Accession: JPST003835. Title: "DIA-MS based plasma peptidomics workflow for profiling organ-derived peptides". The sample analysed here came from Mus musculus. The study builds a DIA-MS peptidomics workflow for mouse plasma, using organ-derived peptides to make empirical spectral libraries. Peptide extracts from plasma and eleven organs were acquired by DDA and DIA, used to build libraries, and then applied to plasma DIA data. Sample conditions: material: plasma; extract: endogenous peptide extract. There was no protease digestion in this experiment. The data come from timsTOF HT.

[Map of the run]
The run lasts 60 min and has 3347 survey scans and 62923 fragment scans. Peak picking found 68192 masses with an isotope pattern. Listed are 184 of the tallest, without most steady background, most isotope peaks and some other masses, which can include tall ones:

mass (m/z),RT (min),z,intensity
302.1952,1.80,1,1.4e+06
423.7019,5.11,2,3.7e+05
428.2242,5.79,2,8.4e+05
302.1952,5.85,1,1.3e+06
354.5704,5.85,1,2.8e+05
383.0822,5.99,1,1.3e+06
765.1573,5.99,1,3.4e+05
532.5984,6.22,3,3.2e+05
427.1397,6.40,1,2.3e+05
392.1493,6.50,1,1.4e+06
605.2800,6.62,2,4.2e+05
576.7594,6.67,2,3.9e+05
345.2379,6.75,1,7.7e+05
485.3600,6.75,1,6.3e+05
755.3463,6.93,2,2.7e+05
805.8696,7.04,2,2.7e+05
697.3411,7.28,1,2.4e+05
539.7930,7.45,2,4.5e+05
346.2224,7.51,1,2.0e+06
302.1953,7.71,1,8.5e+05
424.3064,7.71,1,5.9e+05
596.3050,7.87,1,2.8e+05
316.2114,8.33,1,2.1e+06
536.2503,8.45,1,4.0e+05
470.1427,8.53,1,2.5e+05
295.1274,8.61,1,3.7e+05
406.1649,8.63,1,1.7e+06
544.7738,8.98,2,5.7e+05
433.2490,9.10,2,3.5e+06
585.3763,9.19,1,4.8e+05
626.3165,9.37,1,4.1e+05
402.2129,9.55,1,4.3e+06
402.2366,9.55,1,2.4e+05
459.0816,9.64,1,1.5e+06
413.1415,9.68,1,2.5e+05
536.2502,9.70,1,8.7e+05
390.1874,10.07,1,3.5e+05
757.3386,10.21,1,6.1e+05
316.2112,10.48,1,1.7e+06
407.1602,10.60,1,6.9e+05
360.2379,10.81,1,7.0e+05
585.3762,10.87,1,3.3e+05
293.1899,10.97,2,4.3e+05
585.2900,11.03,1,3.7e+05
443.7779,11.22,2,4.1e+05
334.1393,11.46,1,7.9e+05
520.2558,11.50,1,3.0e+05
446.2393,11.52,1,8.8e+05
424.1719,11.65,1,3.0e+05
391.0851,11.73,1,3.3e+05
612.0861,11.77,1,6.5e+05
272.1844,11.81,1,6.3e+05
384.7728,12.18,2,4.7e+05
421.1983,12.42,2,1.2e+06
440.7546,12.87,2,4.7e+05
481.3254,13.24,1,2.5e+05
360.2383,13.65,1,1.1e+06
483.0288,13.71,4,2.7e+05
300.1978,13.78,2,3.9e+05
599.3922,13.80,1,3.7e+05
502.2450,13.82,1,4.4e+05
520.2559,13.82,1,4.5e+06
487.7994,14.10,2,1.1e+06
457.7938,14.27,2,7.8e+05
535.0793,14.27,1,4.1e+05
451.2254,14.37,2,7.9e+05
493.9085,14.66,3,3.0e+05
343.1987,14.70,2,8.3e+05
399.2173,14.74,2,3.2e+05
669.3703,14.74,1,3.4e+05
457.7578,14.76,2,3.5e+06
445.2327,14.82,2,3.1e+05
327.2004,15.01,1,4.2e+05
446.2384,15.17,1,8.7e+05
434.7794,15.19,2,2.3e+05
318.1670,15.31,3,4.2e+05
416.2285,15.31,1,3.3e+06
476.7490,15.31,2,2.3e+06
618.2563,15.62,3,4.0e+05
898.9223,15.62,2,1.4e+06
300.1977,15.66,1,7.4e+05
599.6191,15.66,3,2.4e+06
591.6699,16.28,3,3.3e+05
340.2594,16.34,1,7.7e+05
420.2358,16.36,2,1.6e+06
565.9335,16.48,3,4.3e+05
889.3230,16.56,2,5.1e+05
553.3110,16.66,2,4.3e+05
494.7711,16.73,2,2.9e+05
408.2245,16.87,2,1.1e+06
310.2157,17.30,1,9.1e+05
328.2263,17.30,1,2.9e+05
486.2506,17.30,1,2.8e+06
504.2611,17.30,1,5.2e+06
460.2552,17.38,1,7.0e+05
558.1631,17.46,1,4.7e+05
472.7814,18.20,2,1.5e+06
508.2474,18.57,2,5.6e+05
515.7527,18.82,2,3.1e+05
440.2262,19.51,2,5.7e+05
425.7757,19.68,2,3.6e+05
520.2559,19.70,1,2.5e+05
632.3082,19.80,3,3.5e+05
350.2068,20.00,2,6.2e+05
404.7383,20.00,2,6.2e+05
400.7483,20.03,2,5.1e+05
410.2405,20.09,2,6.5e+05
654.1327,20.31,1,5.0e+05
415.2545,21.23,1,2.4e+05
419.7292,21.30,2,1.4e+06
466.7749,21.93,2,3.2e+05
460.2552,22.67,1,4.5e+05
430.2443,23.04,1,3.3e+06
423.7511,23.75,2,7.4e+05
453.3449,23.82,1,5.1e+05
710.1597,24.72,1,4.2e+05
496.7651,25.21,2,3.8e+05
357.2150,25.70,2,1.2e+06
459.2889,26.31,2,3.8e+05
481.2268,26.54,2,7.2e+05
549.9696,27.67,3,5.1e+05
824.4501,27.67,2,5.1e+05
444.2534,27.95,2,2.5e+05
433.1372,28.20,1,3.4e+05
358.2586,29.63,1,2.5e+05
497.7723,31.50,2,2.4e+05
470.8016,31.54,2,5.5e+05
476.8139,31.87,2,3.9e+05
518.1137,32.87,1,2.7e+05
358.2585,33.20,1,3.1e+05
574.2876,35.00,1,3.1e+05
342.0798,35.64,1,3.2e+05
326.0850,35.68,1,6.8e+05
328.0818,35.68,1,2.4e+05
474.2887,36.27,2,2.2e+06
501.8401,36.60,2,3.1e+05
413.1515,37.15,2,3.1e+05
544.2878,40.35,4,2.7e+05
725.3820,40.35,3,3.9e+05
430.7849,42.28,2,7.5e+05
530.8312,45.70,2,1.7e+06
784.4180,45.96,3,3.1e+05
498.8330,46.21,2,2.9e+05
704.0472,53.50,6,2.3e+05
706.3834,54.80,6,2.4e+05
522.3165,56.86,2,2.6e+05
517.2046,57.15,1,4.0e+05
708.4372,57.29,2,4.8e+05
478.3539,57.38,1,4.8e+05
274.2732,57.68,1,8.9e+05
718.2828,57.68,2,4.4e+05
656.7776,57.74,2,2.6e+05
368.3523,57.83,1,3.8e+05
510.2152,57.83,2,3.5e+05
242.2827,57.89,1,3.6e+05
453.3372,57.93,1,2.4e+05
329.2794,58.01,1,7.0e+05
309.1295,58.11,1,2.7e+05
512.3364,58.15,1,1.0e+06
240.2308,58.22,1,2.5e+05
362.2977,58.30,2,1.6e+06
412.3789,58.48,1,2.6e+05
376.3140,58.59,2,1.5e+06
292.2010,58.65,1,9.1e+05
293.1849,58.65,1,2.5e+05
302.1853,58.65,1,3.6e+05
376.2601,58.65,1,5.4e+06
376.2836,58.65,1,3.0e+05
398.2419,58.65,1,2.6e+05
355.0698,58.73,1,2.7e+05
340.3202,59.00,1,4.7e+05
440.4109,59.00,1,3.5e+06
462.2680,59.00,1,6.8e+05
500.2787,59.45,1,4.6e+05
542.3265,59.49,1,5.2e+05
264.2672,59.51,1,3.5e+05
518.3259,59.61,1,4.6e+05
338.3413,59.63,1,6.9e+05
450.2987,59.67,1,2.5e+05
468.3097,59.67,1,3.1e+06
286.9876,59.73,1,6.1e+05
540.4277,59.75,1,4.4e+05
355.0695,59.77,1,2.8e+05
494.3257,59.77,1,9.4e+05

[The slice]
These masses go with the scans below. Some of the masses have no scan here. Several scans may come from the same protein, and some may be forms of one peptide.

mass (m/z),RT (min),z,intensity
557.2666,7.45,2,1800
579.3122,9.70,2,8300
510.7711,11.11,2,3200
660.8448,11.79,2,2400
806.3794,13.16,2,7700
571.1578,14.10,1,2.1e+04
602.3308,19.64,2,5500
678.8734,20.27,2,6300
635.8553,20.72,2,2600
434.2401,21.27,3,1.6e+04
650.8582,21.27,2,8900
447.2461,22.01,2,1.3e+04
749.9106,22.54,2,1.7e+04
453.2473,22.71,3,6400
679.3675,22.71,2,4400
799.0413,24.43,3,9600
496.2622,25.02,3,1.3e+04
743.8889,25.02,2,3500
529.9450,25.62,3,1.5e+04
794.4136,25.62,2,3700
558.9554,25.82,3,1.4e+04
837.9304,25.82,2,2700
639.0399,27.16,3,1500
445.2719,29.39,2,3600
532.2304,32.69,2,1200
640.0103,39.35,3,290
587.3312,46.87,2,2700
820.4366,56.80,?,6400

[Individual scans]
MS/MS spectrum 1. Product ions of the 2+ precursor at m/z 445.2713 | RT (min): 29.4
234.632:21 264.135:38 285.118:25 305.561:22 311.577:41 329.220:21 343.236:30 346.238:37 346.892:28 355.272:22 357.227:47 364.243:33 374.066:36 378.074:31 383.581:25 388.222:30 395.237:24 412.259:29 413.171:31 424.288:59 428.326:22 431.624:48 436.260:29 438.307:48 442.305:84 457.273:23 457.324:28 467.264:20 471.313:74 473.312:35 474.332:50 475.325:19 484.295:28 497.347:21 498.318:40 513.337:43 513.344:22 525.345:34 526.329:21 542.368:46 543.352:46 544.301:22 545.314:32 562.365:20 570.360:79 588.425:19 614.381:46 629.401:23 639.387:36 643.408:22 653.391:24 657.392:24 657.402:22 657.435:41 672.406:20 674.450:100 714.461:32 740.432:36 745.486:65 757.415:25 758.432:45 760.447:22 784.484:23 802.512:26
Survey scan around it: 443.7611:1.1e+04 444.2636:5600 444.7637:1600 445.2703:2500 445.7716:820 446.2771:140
Hits:
1. SGASLKLTL, probability 99%
Identified fragments:
ion	m/z
y6	674.450
int(SLKL)	442.305
y7	745.486
y4	474.332
b8	758.432
y6-NH3	657.435
y3	346.238
b7-H2O	639.387
b8-H2O	740.432
y7-H2O++	364.243
int(KLT)	343.236
precursor-H2O++	436.260
y8	802.512
b4-H2O	285.118
b7	657.392
a7	629.401
y8-H2O	784.484
int(LKL)	355.272
b6	544.301
y6-NH3++	329.220

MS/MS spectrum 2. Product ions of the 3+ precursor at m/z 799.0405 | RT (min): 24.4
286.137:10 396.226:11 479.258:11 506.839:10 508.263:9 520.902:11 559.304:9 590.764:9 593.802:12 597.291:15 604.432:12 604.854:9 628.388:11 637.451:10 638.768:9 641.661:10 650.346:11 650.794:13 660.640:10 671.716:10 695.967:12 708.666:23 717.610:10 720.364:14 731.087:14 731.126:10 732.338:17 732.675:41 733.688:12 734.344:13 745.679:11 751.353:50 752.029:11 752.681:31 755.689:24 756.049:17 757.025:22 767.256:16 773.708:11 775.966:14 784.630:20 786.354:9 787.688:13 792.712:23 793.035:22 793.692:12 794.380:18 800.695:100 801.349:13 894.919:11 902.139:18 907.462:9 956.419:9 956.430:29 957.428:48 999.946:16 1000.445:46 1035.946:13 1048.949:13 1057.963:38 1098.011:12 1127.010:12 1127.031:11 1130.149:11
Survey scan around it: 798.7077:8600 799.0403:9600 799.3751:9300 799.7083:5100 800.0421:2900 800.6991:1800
Hits: unidentified

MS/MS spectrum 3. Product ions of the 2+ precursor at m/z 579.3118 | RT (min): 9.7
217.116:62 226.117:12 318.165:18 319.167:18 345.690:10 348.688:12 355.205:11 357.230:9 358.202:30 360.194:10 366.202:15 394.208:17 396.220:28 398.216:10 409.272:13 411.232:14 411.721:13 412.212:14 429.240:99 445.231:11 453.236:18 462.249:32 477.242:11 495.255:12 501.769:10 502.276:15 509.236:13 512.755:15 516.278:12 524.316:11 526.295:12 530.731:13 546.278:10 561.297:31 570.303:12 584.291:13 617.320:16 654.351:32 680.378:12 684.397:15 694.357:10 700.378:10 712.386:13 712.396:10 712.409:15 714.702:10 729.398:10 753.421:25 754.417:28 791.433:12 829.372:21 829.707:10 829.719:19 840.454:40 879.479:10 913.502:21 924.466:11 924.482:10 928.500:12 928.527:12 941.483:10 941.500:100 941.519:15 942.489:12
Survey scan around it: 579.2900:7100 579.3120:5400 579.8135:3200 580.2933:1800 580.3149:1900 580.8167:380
Hits:
1. TQKAPQVSTPT, probability 99%
Identified fragments:
ion	m/z
b9	941.500
b4	429.240
y2	217.116
b8	840.454
b9-H2O++	462.249
b6	654.351
b3	358.202
int(APQV)	396.220
b7	753.421
a9	913.502
y3	318.165
b6-NH3++	319.167
b4-H2O	411.232
b4-NH3	412.212
b8-H2O++	411.721
b5	526.295
int(PQ)	226.117
y9	928.500
precursor-H2O++	570.303
b9-NH3	924.482

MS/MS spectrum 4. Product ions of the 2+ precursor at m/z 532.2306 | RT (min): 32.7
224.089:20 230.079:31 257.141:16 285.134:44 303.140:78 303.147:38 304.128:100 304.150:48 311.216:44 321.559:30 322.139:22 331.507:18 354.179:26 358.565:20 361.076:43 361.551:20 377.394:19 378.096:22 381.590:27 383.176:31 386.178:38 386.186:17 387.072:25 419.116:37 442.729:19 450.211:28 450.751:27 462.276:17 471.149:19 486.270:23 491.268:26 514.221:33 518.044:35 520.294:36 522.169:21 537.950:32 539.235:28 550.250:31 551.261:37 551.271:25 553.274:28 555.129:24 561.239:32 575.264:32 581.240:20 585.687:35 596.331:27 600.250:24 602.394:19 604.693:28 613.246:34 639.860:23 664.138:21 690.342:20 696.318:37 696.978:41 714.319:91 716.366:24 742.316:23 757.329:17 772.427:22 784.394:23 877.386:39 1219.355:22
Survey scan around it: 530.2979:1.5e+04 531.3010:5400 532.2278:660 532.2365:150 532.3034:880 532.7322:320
Hits:
1. EGYYTFHF, probability 90%
Identified fragments:
ion	m/z
y5	714.319
y2-H2O	285.134
y6	877.386
y2	303.147
y4	551.261
y5-H2O	696.318
y3	450.211
a3	322.139

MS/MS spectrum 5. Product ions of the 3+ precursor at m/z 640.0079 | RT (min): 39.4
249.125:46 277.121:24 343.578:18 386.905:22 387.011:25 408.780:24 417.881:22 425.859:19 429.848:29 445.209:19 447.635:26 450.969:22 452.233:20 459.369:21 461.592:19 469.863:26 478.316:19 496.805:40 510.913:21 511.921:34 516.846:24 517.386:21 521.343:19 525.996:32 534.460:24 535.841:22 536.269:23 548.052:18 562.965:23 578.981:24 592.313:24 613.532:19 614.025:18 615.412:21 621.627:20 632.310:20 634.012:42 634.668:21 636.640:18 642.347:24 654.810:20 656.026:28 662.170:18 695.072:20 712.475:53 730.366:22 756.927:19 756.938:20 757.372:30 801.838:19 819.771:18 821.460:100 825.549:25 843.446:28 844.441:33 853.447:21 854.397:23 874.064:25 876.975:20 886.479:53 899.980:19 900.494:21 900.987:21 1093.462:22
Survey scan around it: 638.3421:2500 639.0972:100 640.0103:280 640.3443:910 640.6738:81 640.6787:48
Hits:
1. FEEESVEKDIPRLLLT, probability 99%
Identified fragments:
ion	m/z
y14++	821.460
y6	712.475
a2	249.125
precursor-H2O+++	634.012
b14++	843.446
y7	825.549
b2	277.121
b9	1093.462
b12++	730.366
y5	615.412
y13++	756.938
y15-H2O++	876.975
b15++	899.980

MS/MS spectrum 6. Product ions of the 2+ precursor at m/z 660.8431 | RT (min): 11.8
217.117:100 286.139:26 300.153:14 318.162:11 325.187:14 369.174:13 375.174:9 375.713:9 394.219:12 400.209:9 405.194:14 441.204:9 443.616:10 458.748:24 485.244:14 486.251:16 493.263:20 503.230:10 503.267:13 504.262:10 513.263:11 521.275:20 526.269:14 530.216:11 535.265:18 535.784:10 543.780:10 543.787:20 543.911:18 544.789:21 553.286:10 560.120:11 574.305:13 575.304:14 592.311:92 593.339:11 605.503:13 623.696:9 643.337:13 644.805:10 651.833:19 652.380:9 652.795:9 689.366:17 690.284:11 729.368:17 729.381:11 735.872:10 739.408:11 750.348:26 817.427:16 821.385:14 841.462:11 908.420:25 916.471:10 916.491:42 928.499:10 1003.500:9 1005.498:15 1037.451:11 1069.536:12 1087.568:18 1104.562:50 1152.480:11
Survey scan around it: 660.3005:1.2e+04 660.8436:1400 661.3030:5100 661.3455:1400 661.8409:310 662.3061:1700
Against scan 3, the neutral mass is about 163.06 Da heavier. Recurring here: scan 3's y2, y3 and y9. Moved by the same mass: scan 3's b3 to 521.275 (b4 here), b4 to 592.311 (b5 here), b5 to 689.366 (b6 here), b6 to 817.427 (b7 here), b7 to 916.491 (b8 here).
Hits:
1. YTQKAPQVSTPT, probability 99%
Identified fragments:
ion	m/z
y2	217.117
b5	592.311
b10	1104.562
b8	916.491
int(STP)	286.139
b8++	458.748
b9-H2O++	493.263
b4	521.275
precursor-H2O++	651.833
b6	689.366
y5-H2O	486.251
b7	817.427
y3-H2O	300.153
y4	405.194
int(PQV)	325.187
b5-H2O	574.305
b4-H2O	503.267
y7	729.381
y3	318.162
int(PQVST)	513.263
y9	928.499
b10-H2O++	543.780
y5	504.262
b3-H2O	375.174
b7-H2O++	400.209

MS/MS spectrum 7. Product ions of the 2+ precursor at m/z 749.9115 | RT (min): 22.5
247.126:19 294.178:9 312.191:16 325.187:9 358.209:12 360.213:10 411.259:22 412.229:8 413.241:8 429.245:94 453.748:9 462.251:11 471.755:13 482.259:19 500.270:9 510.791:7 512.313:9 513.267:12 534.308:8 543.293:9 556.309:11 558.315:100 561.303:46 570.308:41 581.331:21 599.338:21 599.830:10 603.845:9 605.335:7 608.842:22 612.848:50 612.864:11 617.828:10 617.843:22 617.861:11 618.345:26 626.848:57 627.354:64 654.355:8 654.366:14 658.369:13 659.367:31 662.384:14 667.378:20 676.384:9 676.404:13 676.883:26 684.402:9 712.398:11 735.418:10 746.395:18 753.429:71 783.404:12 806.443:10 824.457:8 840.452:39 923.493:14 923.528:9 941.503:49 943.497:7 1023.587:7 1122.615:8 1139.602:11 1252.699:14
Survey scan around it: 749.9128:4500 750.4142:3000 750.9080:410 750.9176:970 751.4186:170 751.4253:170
Compared with scan 3, this peptide measures about 341.20 Da heavier. Shared peaks include that scan's b3, b4, b6, b7, b8 and b9. Moved by the same mass: scan 3's y2 to 558.315 (y5 here), y3 to 659.367 (y6 here).
Hits:
1. TQKAPQVSTPTLVE, probability 99%
Identified fragments:
ion	m/z
y5	558.315
b4	429.245
b7	753.429
b12++ 13C	627.354
b12++	626.848
b9	941.503
b11-H2O++	561.303
b11++	570.308
b8	840.452
y6	659.367
b12-NH3++	618.345
int(PTLV)	411.259
b12-H2O++	617.843
b13-H2O++	667.378
y2	247.126
y7	746.395
int(PTL)	312.191
b9-H2O	923.493
b12	1252.699
b3	358.209
int(PQVST)	513.267
b9-H2O++	462.251
b11	1139.602
y3	360.213
b7-H2O	735.418
int(PQV)	325.187
b13++	676.384
b6	654.355
int(TPTL)	413.241

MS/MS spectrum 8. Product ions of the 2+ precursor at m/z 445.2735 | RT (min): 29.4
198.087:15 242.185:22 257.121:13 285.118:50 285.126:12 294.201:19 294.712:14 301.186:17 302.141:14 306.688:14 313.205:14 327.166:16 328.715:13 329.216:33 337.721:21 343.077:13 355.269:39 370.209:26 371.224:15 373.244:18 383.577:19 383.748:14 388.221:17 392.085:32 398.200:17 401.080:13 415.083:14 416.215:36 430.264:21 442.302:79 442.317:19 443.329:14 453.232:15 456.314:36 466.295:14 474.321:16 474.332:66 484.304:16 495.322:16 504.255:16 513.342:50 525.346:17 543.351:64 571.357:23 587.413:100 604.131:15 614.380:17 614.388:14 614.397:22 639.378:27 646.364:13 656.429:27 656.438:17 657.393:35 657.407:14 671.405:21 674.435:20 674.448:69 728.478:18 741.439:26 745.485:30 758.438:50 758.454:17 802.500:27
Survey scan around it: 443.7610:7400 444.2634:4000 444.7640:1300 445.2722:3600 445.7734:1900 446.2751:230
Same precursor as scan 1 and at about the same time. Shared peaks include scan 1's b7, b8, y4, y6, y7 and y8.
Hits:
1. SGASLKLTL, probability 99%
Identified fragments:
ion	m/z
y5	587.413
int(SLKL)	442.302
y6	674.448
y4	474.332
b8	758.438
b4-H2O	285.118
int(LKL)	355.269
b5	416.215
y4-H2O	456.314
b7	657.393
y6-NH3++	329.216
y7	745.485
b7-H2O	639.378
y8	802.500
int(LK)	242.185
y6++	337.721
y7++	373.244
a5	388.221
b5-H2O	398.200
y6-H2O	656.438
b3-H2O	198.087
y6-NH3	657.407
y6-H2O++	328.715

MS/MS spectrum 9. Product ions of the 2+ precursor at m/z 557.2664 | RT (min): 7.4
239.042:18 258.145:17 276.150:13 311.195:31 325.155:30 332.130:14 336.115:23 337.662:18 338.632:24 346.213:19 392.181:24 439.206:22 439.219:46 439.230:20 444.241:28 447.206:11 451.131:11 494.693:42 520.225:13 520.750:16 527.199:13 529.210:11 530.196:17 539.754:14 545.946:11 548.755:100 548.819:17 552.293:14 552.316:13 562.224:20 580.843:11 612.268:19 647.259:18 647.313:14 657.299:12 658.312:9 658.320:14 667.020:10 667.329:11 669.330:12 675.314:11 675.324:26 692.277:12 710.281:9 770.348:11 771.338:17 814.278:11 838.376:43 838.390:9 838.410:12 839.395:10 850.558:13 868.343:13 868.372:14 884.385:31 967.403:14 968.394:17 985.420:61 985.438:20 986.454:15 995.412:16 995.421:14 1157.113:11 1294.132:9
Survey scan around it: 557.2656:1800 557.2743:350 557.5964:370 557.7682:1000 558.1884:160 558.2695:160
Hits:
1. KTNCDLYEK, probability 99%
Identified fragments:
ion	m/z
precursor-NH3++	548.755
y3	439.219
b7	838.376
y7	884.385
int(DLY)	392.181
b5	562.224
y8	985.438
y2-H2O	258.145
y8-NH3	968.394
int(CDL)	332.130
y4	552.293
a6	647.313
b8	967.403
y2	276.150
b6-H2O	657.299
y5	667.329
b4	447.206
b6	675.314
y6	770.348

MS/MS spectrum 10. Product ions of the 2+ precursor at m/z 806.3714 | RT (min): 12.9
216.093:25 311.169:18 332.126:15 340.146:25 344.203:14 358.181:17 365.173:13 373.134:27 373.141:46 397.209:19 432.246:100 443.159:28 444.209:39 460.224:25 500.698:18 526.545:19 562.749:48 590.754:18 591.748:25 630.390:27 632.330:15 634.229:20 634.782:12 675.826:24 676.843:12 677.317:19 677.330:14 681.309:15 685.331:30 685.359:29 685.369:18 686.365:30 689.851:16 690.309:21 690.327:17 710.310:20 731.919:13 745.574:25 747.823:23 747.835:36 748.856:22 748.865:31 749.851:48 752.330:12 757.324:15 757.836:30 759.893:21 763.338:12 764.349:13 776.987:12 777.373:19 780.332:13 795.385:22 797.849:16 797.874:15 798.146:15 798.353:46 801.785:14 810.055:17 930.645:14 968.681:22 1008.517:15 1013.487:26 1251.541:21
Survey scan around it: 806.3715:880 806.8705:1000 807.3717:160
Hits:
1. DQEVCKNYAEAKDV, probability 99%
Identified fragments:
ion	m/z
y4	432.246
int(EAKD)	444.209
b13++	747.835
b3	373.134
int(EVCK)	460.224
y12-H2O++	675.826
y7	795.385
y13++	748.856
b12++	690.309
b11	1251.541
y7-H2O	777.373
b10++	590.754
precursor-NH3++	797.849
int(EVC)	332.126
y6	632.330
b12-H2O++	681.309

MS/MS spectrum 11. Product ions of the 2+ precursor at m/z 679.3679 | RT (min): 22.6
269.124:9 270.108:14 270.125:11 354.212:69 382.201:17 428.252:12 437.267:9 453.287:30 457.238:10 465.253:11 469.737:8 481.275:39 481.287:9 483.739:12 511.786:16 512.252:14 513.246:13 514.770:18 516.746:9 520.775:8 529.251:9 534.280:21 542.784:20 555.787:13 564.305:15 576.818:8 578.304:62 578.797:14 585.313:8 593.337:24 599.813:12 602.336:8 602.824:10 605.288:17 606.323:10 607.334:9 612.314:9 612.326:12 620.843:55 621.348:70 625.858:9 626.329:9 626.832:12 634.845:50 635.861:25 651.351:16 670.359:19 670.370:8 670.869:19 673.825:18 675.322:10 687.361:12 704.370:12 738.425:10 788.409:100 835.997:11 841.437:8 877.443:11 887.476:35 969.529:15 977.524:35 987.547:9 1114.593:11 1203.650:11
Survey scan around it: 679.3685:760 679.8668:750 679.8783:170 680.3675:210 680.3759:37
Hits:
1. GPNLVTRCKDALA, probability 99%
Identified fragments:
ion	m/z
a4	354.212
b11++	578.304
b12++	634.845
b5	481.275
b10++	542.784
precursor-H2O++	670.359
b4	382.201
b6-H2O	564.305
b9	969.529
int(NLVT)	428.252
b12-NH3++ 13C	626.832
y8	877.443
y11	1203.650
b7	738.425
b3	269.124
b12-NH3++	626.329
b8	841.437
y11++	602.336

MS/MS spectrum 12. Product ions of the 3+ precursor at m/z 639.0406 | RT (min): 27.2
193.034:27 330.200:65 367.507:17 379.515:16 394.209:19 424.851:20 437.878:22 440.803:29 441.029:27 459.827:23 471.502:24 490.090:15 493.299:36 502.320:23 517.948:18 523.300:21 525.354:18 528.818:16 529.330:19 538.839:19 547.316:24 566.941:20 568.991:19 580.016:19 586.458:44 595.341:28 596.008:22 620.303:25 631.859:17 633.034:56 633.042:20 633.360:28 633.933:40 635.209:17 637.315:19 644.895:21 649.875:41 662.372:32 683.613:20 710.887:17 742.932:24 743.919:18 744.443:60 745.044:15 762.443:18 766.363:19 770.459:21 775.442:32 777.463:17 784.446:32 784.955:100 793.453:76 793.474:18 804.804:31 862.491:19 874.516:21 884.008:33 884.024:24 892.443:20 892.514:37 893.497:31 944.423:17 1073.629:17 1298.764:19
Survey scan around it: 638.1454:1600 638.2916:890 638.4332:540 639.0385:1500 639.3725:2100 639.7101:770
Hits:
1. ILVRYTQKAPQVSTPTL, probability 90%
Identified fragments:
ion	m/z
b14-NH3++	784.955
b14++	793.453
y3	330.200
precursor-H2O+++	633.034
b11++	649.875
b16++	892.514
b8-NH3++	493.299
b16-NH3++	884.008
b14-H2O++	784.446
precursor-NH3+++	633.360
b13++	742.932
b7	874.516
b11	1298.764
b9	1073.629
b9-NH3++	528.818

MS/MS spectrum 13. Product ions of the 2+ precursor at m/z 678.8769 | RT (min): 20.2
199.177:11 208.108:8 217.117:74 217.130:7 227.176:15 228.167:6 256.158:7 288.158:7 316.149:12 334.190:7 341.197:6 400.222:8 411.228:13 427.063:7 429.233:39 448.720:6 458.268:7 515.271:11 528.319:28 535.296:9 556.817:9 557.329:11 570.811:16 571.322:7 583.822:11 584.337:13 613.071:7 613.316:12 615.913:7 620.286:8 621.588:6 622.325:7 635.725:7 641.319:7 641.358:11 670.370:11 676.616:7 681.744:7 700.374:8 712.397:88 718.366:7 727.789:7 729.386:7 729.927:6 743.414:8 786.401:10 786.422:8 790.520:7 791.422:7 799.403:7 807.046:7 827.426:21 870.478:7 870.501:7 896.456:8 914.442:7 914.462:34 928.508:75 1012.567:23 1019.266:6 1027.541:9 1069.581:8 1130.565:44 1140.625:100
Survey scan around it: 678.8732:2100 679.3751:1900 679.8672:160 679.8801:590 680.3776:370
Hits:
1. ILSDPSKTGIGAPT, probability 99%
Identified fragments:
ion	m/z
b12	1140.625
y10	928.508
y2	217.117
y12	1130.565
b4	429.233
b10	1012.567
b12++	570.811
b2	227.176
int(PSKTGI)	584.337
b4-H2O	411.228
b6	613.316
int(LSD)	316.149
a2	199.177
b11++	535.296
b11	1069.581
y3	288.158
y13++	622.325

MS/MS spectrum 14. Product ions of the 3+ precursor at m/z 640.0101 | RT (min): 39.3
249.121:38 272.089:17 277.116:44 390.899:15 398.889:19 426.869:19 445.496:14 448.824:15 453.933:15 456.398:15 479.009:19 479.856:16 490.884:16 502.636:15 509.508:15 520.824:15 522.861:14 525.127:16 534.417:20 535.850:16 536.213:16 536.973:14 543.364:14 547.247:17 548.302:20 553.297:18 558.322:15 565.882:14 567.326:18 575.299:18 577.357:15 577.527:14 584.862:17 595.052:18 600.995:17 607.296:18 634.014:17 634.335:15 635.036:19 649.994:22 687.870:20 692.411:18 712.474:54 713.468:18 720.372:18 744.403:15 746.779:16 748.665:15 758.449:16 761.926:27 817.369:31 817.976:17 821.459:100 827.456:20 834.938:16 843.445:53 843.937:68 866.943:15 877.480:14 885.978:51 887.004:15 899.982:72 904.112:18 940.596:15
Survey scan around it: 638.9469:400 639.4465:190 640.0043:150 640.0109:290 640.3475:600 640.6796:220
The same precursor as scan 5 and at about the same time. Recurring here: scan 5's b2, b14++, b15++, y6 and y14++.
Hits:
1. FEEESVEKDIPRLLLT, probability 99%
Identified fragments:
ion	m/z
y14++	821.459
b15++	899.982
y6	712.474
b14++	843.445
y15++	885.978
b2	277.116
a2	249.121
y12++	692.411
b9++	547.247
precursor-H2O+++	634.014
b14-NH3++	834.938
y8	940.596
precursor-NH3+++	634.335
y15-NH3++	877.480

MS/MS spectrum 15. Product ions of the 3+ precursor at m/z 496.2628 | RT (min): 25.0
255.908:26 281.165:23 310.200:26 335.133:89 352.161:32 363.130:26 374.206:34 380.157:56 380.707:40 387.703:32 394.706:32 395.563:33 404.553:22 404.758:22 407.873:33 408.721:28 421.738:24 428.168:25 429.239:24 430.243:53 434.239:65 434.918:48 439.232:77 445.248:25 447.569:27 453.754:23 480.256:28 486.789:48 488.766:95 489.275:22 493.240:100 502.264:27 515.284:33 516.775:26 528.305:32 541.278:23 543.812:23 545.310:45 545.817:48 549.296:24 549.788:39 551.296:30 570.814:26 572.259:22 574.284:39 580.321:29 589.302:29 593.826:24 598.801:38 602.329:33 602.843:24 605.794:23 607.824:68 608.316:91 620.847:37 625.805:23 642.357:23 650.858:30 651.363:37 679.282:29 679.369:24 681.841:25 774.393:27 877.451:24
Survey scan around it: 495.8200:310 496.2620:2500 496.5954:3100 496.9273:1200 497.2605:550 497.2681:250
Hits:
1. EGPNLVTRCKDALA, probability 99%
Identified fragments:
ion	m/z
b5-H2O	493.240
y9++	488.766
y8++	439.232
b8++	434.239
b4-H2O	380.157
y10++	545.310
b10++	549.788
y12++ 13C	651.363
y11++	602.329
y12++	650.858
y9-NH3++	480.256
y13++	679.369
y8	877.451
b10-NH3++	541.278

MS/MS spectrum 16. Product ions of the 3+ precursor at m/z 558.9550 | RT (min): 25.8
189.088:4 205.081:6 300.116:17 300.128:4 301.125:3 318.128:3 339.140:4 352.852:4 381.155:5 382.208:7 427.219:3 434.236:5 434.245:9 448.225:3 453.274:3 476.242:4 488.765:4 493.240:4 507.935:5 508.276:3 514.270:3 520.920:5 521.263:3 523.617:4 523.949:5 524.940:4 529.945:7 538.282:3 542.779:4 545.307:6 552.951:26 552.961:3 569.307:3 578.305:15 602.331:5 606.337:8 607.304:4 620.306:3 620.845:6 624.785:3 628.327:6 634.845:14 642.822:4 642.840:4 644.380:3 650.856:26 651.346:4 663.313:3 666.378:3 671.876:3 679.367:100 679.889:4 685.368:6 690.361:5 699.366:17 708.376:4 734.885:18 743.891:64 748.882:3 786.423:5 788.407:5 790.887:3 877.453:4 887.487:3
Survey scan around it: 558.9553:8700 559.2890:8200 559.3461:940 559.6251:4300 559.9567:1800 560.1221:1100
Compared with scan 15, the neutral mass is about 188.08 Da heavier. Recurring here: scan 15's y8, y9++, y10++, y11++, y12++ and y13++.
Hits:
1. STEGPNLVTRCKDALA, probability 99%
Identified fragments:
ion	m/z
y13++	679.367
y14++	743.891
y12++	650.856
precursor-H2O+++	552.951
y14-H2O++	734.885
b3-H2O	300.116
int(GPNL)	382.208
y15+++	529.945
y10++	545.307
y11++	602.331
y9++	488.765
y8	877.453
b2	189.088
b3	318.128
y6	620.306

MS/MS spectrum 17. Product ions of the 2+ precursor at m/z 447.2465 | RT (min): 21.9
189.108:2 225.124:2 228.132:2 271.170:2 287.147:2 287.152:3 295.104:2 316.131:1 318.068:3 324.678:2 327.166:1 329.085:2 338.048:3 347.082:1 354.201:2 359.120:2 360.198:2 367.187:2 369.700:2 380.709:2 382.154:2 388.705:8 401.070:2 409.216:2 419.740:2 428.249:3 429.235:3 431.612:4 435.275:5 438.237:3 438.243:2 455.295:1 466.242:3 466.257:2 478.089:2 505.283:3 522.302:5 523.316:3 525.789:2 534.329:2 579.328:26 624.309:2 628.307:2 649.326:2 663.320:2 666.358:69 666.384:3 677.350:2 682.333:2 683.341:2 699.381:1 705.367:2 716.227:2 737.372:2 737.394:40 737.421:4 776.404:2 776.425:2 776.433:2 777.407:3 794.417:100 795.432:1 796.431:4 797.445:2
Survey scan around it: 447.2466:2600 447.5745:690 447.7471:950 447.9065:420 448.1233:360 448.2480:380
Hits:
1. VGASGSFRL, probability 99%
Identified fragments:
ion	m/z
y8	794.417
y6	666.358
y7	737.394
y5	579.328
y8-H2O++	388.705
y3	435.275
y4	522.302
y4-NH3	505.283
precursor-H2O++	438.243
b3	228.132
y6-H2O++	324.678
y7-H2O++	360.198
y8-H2O	776.404
y6-NH3	649.326

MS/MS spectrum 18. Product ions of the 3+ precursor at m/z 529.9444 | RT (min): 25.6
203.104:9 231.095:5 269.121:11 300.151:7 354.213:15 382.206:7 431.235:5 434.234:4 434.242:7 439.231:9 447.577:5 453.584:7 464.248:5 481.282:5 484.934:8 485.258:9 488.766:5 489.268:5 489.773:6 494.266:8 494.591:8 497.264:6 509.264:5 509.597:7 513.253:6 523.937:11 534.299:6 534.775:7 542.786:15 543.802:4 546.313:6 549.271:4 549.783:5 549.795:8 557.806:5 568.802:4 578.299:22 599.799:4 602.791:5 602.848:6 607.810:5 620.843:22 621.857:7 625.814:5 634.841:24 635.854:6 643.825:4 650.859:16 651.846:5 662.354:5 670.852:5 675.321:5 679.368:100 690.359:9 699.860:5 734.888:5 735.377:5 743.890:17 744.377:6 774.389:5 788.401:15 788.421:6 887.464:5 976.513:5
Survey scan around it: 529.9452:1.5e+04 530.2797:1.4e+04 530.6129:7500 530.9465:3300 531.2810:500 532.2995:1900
Relative to scan 16, this peptide measures about 87.03 Da lighter. Recurring here: scan 16's y9++, y12++, y13++ and y14++. Shifted by that mass: that scan's b3 to 231.095 (b2 here).
Hits:
1. TEGPNLVTRCKDALA, probability 90%
Identified fragments:
ion	m/z
y13++	679.368
y14++	743.890
y12++	650.859
precursor-H2O+++	523.937
y8++	439.231
a2	203.104
y12+++	434.242
int(GPNL)	382.206
y9++ 13C2	489.773
y9++ 13C	489.268
y9	976.513
y13-NH3++	670.852
y9++	488.766
y14-NH3++	735.377
b2	231.095
y14-H2O++	734.888

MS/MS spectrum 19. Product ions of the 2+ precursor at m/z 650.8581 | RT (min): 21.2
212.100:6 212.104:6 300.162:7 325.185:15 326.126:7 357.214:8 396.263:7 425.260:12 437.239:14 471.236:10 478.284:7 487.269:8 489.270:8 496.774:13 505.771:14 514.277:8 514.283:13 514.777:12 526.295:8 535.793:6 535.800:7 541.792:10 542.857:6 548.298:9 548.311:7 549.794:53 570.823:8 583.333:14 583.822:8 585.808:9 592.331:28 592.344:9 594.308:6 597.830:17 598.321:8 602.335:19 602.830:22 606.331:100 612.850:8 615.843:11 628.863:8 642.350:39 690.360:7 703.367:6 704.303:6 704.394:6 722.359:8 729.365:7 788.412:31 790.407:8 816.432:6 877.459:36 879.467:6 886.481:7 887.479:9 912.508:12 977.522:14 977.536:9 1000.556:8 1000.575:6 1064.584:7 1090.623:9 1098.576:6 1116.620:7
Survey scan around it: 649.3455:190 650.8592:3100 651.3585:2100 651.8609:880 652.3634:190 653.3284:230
Relative to scan 11, the neutral mass is about 57.02 Da lighter. The peaks in common include scan 11's y8 and y11++. Shifted by that mass, divided by the ion's charge: scan 11's b3 to 212.104 (b2 here), b4 to 325.185 (b3 here), b9 to 912.508 (b8 here), b10++ to 514.277 (b9++ here), b11++ to 549.794 (b10++ here).
Hits:
1. PNLVTRCKDALA, probability 98%
Identified fragments:
ion	m/z
b11++	606.331
b10++	549.794
precursor-NH3++	642.350
y8	877.459
y11++	602.335
b11-NH3++	597.830
b3	325.185
b8	912.508
b9++	514.277
b10	1098.576
b2	212.104

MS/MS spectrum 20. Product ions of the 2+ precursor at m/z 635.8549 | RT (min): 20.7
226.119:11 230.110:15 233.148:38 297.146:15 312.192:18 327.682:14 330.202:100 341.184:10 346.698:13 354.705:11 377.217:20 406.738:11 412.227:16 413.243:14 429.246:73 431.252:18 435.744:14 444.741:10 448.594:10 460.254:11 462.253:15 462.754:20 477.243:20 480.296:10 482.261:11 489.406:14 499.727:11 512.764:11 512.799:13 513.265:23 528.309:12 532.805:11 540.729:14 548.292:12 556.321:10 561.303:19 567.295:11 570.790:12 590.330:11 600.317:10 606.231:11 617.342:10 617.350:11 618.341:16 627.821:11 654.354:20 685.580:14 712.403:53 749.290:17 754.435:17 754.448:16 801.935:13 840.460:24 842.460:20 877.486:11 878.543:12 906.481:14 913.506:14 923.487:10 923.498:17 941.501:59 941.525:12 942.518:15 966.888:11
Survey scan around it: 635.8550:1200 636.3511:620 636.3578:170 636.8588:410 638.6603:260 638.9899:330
Compared with scan 3, the neutral mass is about 113.09 Da heavier. Recurring here: that scan's b4, b6, b8 and b9. Moved by the same mass: that scan's y2 to 330.202 (y3 here), y3 to 431.252 (y4 here).
Hits:
1. TQKAPQVSTPTL, probability 99%
Identified fragments:
ion	m/z
y3	330.202
b4	429.246
b9	941.501
y2	233.148
b8	840.460
int(PQVST)	513.265
b7++	377.217
b6	654.354
y8	842.460
b11-H2O++	561.303
y3-H2O	312.192
y4	431.252
b9-H2O	923.498
b4-NH3	412.227
b2	230.110
b9-H2O++	462.253
y4-H2O	413.243
y9	913.506
b6++	327.682
int(PQ)	226.119
y6	617.350
b3-NH3	341.184

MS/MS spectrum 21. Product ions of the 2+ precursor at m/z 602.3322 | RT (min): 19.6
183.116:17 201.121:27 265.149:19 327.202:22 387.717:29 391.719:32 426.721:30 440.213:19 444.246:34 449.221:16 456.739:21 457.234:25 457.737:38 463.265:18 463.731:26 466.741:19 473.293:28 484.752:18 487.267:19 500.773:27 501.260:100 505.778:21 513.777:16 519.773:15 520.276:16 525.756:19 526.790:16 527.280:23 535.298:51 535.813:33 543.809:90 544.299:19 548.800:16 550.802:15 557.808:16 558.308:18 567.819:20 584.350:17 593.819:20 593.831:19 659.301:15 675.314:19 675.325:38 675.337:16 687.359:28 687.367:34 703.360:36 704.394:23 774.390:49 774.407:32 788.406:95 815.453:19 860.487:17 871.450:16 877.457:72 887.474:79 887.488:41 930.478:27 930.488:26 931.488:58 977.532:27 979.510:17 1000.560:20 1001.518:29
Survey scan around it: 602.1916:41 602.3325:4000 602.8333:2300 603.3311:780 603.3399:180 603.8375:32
Relative to scan 19, the neutral mass is about 97.05 Da lighter. Shared peaks include that scan's y8. Shifted by that mass, divided by the ion's charge: that scan's b8 to 815.453 (b7 here), b10 to 1001.518 (b9 here), b10++ to 501.260 (b9++ here), b11++ to 557.808 (b10++ here).
Hits:
1. NLVTRCKDALA, probability 95%
Identified fragments:
ion	m/z
b9++	501.260
y8	877.457
b9	1001.518
b6	687.359
b8	930.478
b8-NH3++	457.234
b3	327.202
b8-H2O++	456.739
precursor-NH3++	593.819
b7	815.453
b10++ 13C	558.308
b5	584.350
b10-H2O++	548.800
b10++	557.808

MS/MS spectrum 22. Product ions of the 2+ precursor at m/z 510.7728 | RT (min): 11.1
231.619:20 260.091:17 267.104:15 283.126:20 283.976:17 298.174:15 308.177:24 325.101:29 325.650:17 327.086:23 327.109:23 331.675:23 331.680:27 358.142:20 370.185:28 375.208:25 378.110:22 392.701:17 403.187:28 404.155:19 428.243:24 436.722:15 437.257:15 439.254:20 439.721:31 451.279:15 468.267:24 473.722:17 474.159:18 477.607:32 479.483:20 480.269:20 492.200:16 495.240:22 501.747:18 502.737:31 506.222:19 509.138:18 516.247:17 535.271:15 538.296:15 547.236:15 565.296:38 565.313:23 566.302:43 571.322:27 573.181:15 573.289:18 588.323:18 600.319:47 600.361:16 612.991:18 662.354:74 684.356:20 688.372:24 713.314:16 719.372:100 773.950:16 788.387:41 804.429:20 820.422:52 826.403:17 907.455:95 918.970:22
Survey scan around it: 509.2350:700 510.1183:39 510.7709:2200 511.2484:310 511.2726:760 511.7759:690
Hits:
1. ISTGPPGKYT, probability 98%
Identified fragments:
ion	m/z
y7	719.372
y9	907.455
y6	662.354
y8	820.422
y5	565.296
y6++	331.680
y2	283.126

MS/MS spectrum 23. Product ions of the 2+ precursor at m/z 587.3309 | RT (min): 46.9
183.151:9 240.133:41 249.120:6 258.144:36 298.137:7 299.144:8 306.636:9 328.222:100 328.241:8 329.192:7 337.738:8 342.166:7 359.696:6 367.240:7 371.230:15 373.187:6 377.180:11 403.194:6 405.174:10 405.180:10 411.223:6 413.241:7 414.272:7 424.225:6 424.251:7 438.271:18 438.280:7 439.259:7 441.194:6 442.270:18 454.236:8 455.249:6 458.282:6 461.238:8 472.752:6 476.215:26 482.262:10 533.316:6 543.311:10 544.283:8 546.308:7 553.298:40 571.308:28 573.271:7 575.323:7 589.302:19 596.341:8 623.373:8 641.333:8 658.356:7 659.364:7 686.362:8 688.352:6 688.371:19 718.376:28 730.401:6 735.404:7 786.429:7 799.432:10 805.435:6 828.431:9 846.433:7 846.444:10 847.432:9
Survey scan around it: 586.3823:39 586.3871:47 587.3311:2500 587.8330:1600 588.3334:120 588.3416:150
Hits:
1. GTVLAEFQPLV, probability 99%
Identified fragments:
ion	m/z
y3	328.222
b3-H2O	240.133
b6-H2O	553.298
b3	258.144
b7	718.376
b6	571.308
int(AEFQ)	476.215
b5	442.270
y4-H2O	438.271
b4	371.230
a6	543.311
int(EFQ)	405.174
b8-H2O	828.431
int(LAEF)	461.238
a5	414.272
b8	846.433
y4-NH3	439.259
int(VLAE)	413.241
b5-H2O	424.251
int(FQP)	373.187

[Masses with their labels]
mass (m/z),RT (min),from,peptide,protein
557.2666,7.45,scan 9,KTNCDLYEK,Alb
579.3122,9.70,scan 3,TQKAPQVSTPT,Alb
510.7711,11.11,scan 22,ISTGPPGKYT,Chil3
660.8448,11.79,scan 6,YTQKAPQVSTPT,Alb
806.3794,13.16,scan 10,DQEVCKNYAEAKDV,Alb
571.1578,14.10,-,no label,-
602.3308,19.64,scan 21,NLVTRCKDALA,Alb
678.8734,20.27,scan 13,ILSDPSKTGIGAPT,Chil3
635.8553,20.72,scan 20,TQKAPQVSTPTL,Alb
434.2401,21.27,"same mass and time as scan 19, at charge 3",PNLVTRCKDALA,Alb
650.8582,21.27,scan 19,PNLVTRCKDALA,Alb
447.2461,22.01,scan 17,VGASGSFRL,H1-0
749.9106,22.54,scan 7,TQKAPQVSTPTLVE,Alb
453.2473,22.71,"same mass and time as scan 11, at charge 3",GPNLVTRCKDALA,Alb
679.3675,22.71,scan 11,GPNLVTRCKDALA,Alb
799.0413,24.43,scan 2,no label,-
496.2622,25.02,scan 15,EGPNLVTRCKDALA,Alb
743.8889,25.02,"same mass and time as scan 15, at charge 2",EGPNLVTRCKDALA,Alb
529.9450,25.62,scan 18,TEGPNLVTRCKDALA,Alb
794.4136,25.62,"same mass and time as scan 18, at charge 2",TEGPNLVTRCKDALA,Alb
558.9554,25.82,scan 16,STEGPNLVTRCKDALA,Alb
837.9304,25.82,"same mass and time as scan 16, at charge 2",STEGPNLVTRCKDALA,Alb
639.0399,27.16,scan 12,ILVRYTQKAPQVSTPTL,Alb
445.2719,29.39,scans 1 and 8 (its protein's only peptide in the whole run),SGASLKLTL,Acly (rests on one peptide)
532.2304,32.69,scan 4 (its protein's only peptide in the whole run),EGYYTFHF,Fbxo3 (rests on one peptide)
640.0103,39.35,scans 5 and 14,FEEESVEKDIPRLLLT,Chil3
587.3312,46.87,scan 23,GTVLAEFQPLV,Alb
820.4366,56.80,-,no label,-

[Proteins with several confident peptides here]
- Scans 3, 6, 7, 9, 10, 11, 12, 15, 16, 18, 19, 20, 21 and 23: 14 peptides of Albumin (Alb, P07724). These scans cover residues 336-349, 395-405, 413-421, 431-449 and 593-608 of its 608 residues.
- Scans 5, 13, 14 and 22: 3 peptides of Chitinase-like protein 3 (Chil3, O35744). These scans cover residues 166-181 and 272-295 of its 398 residues.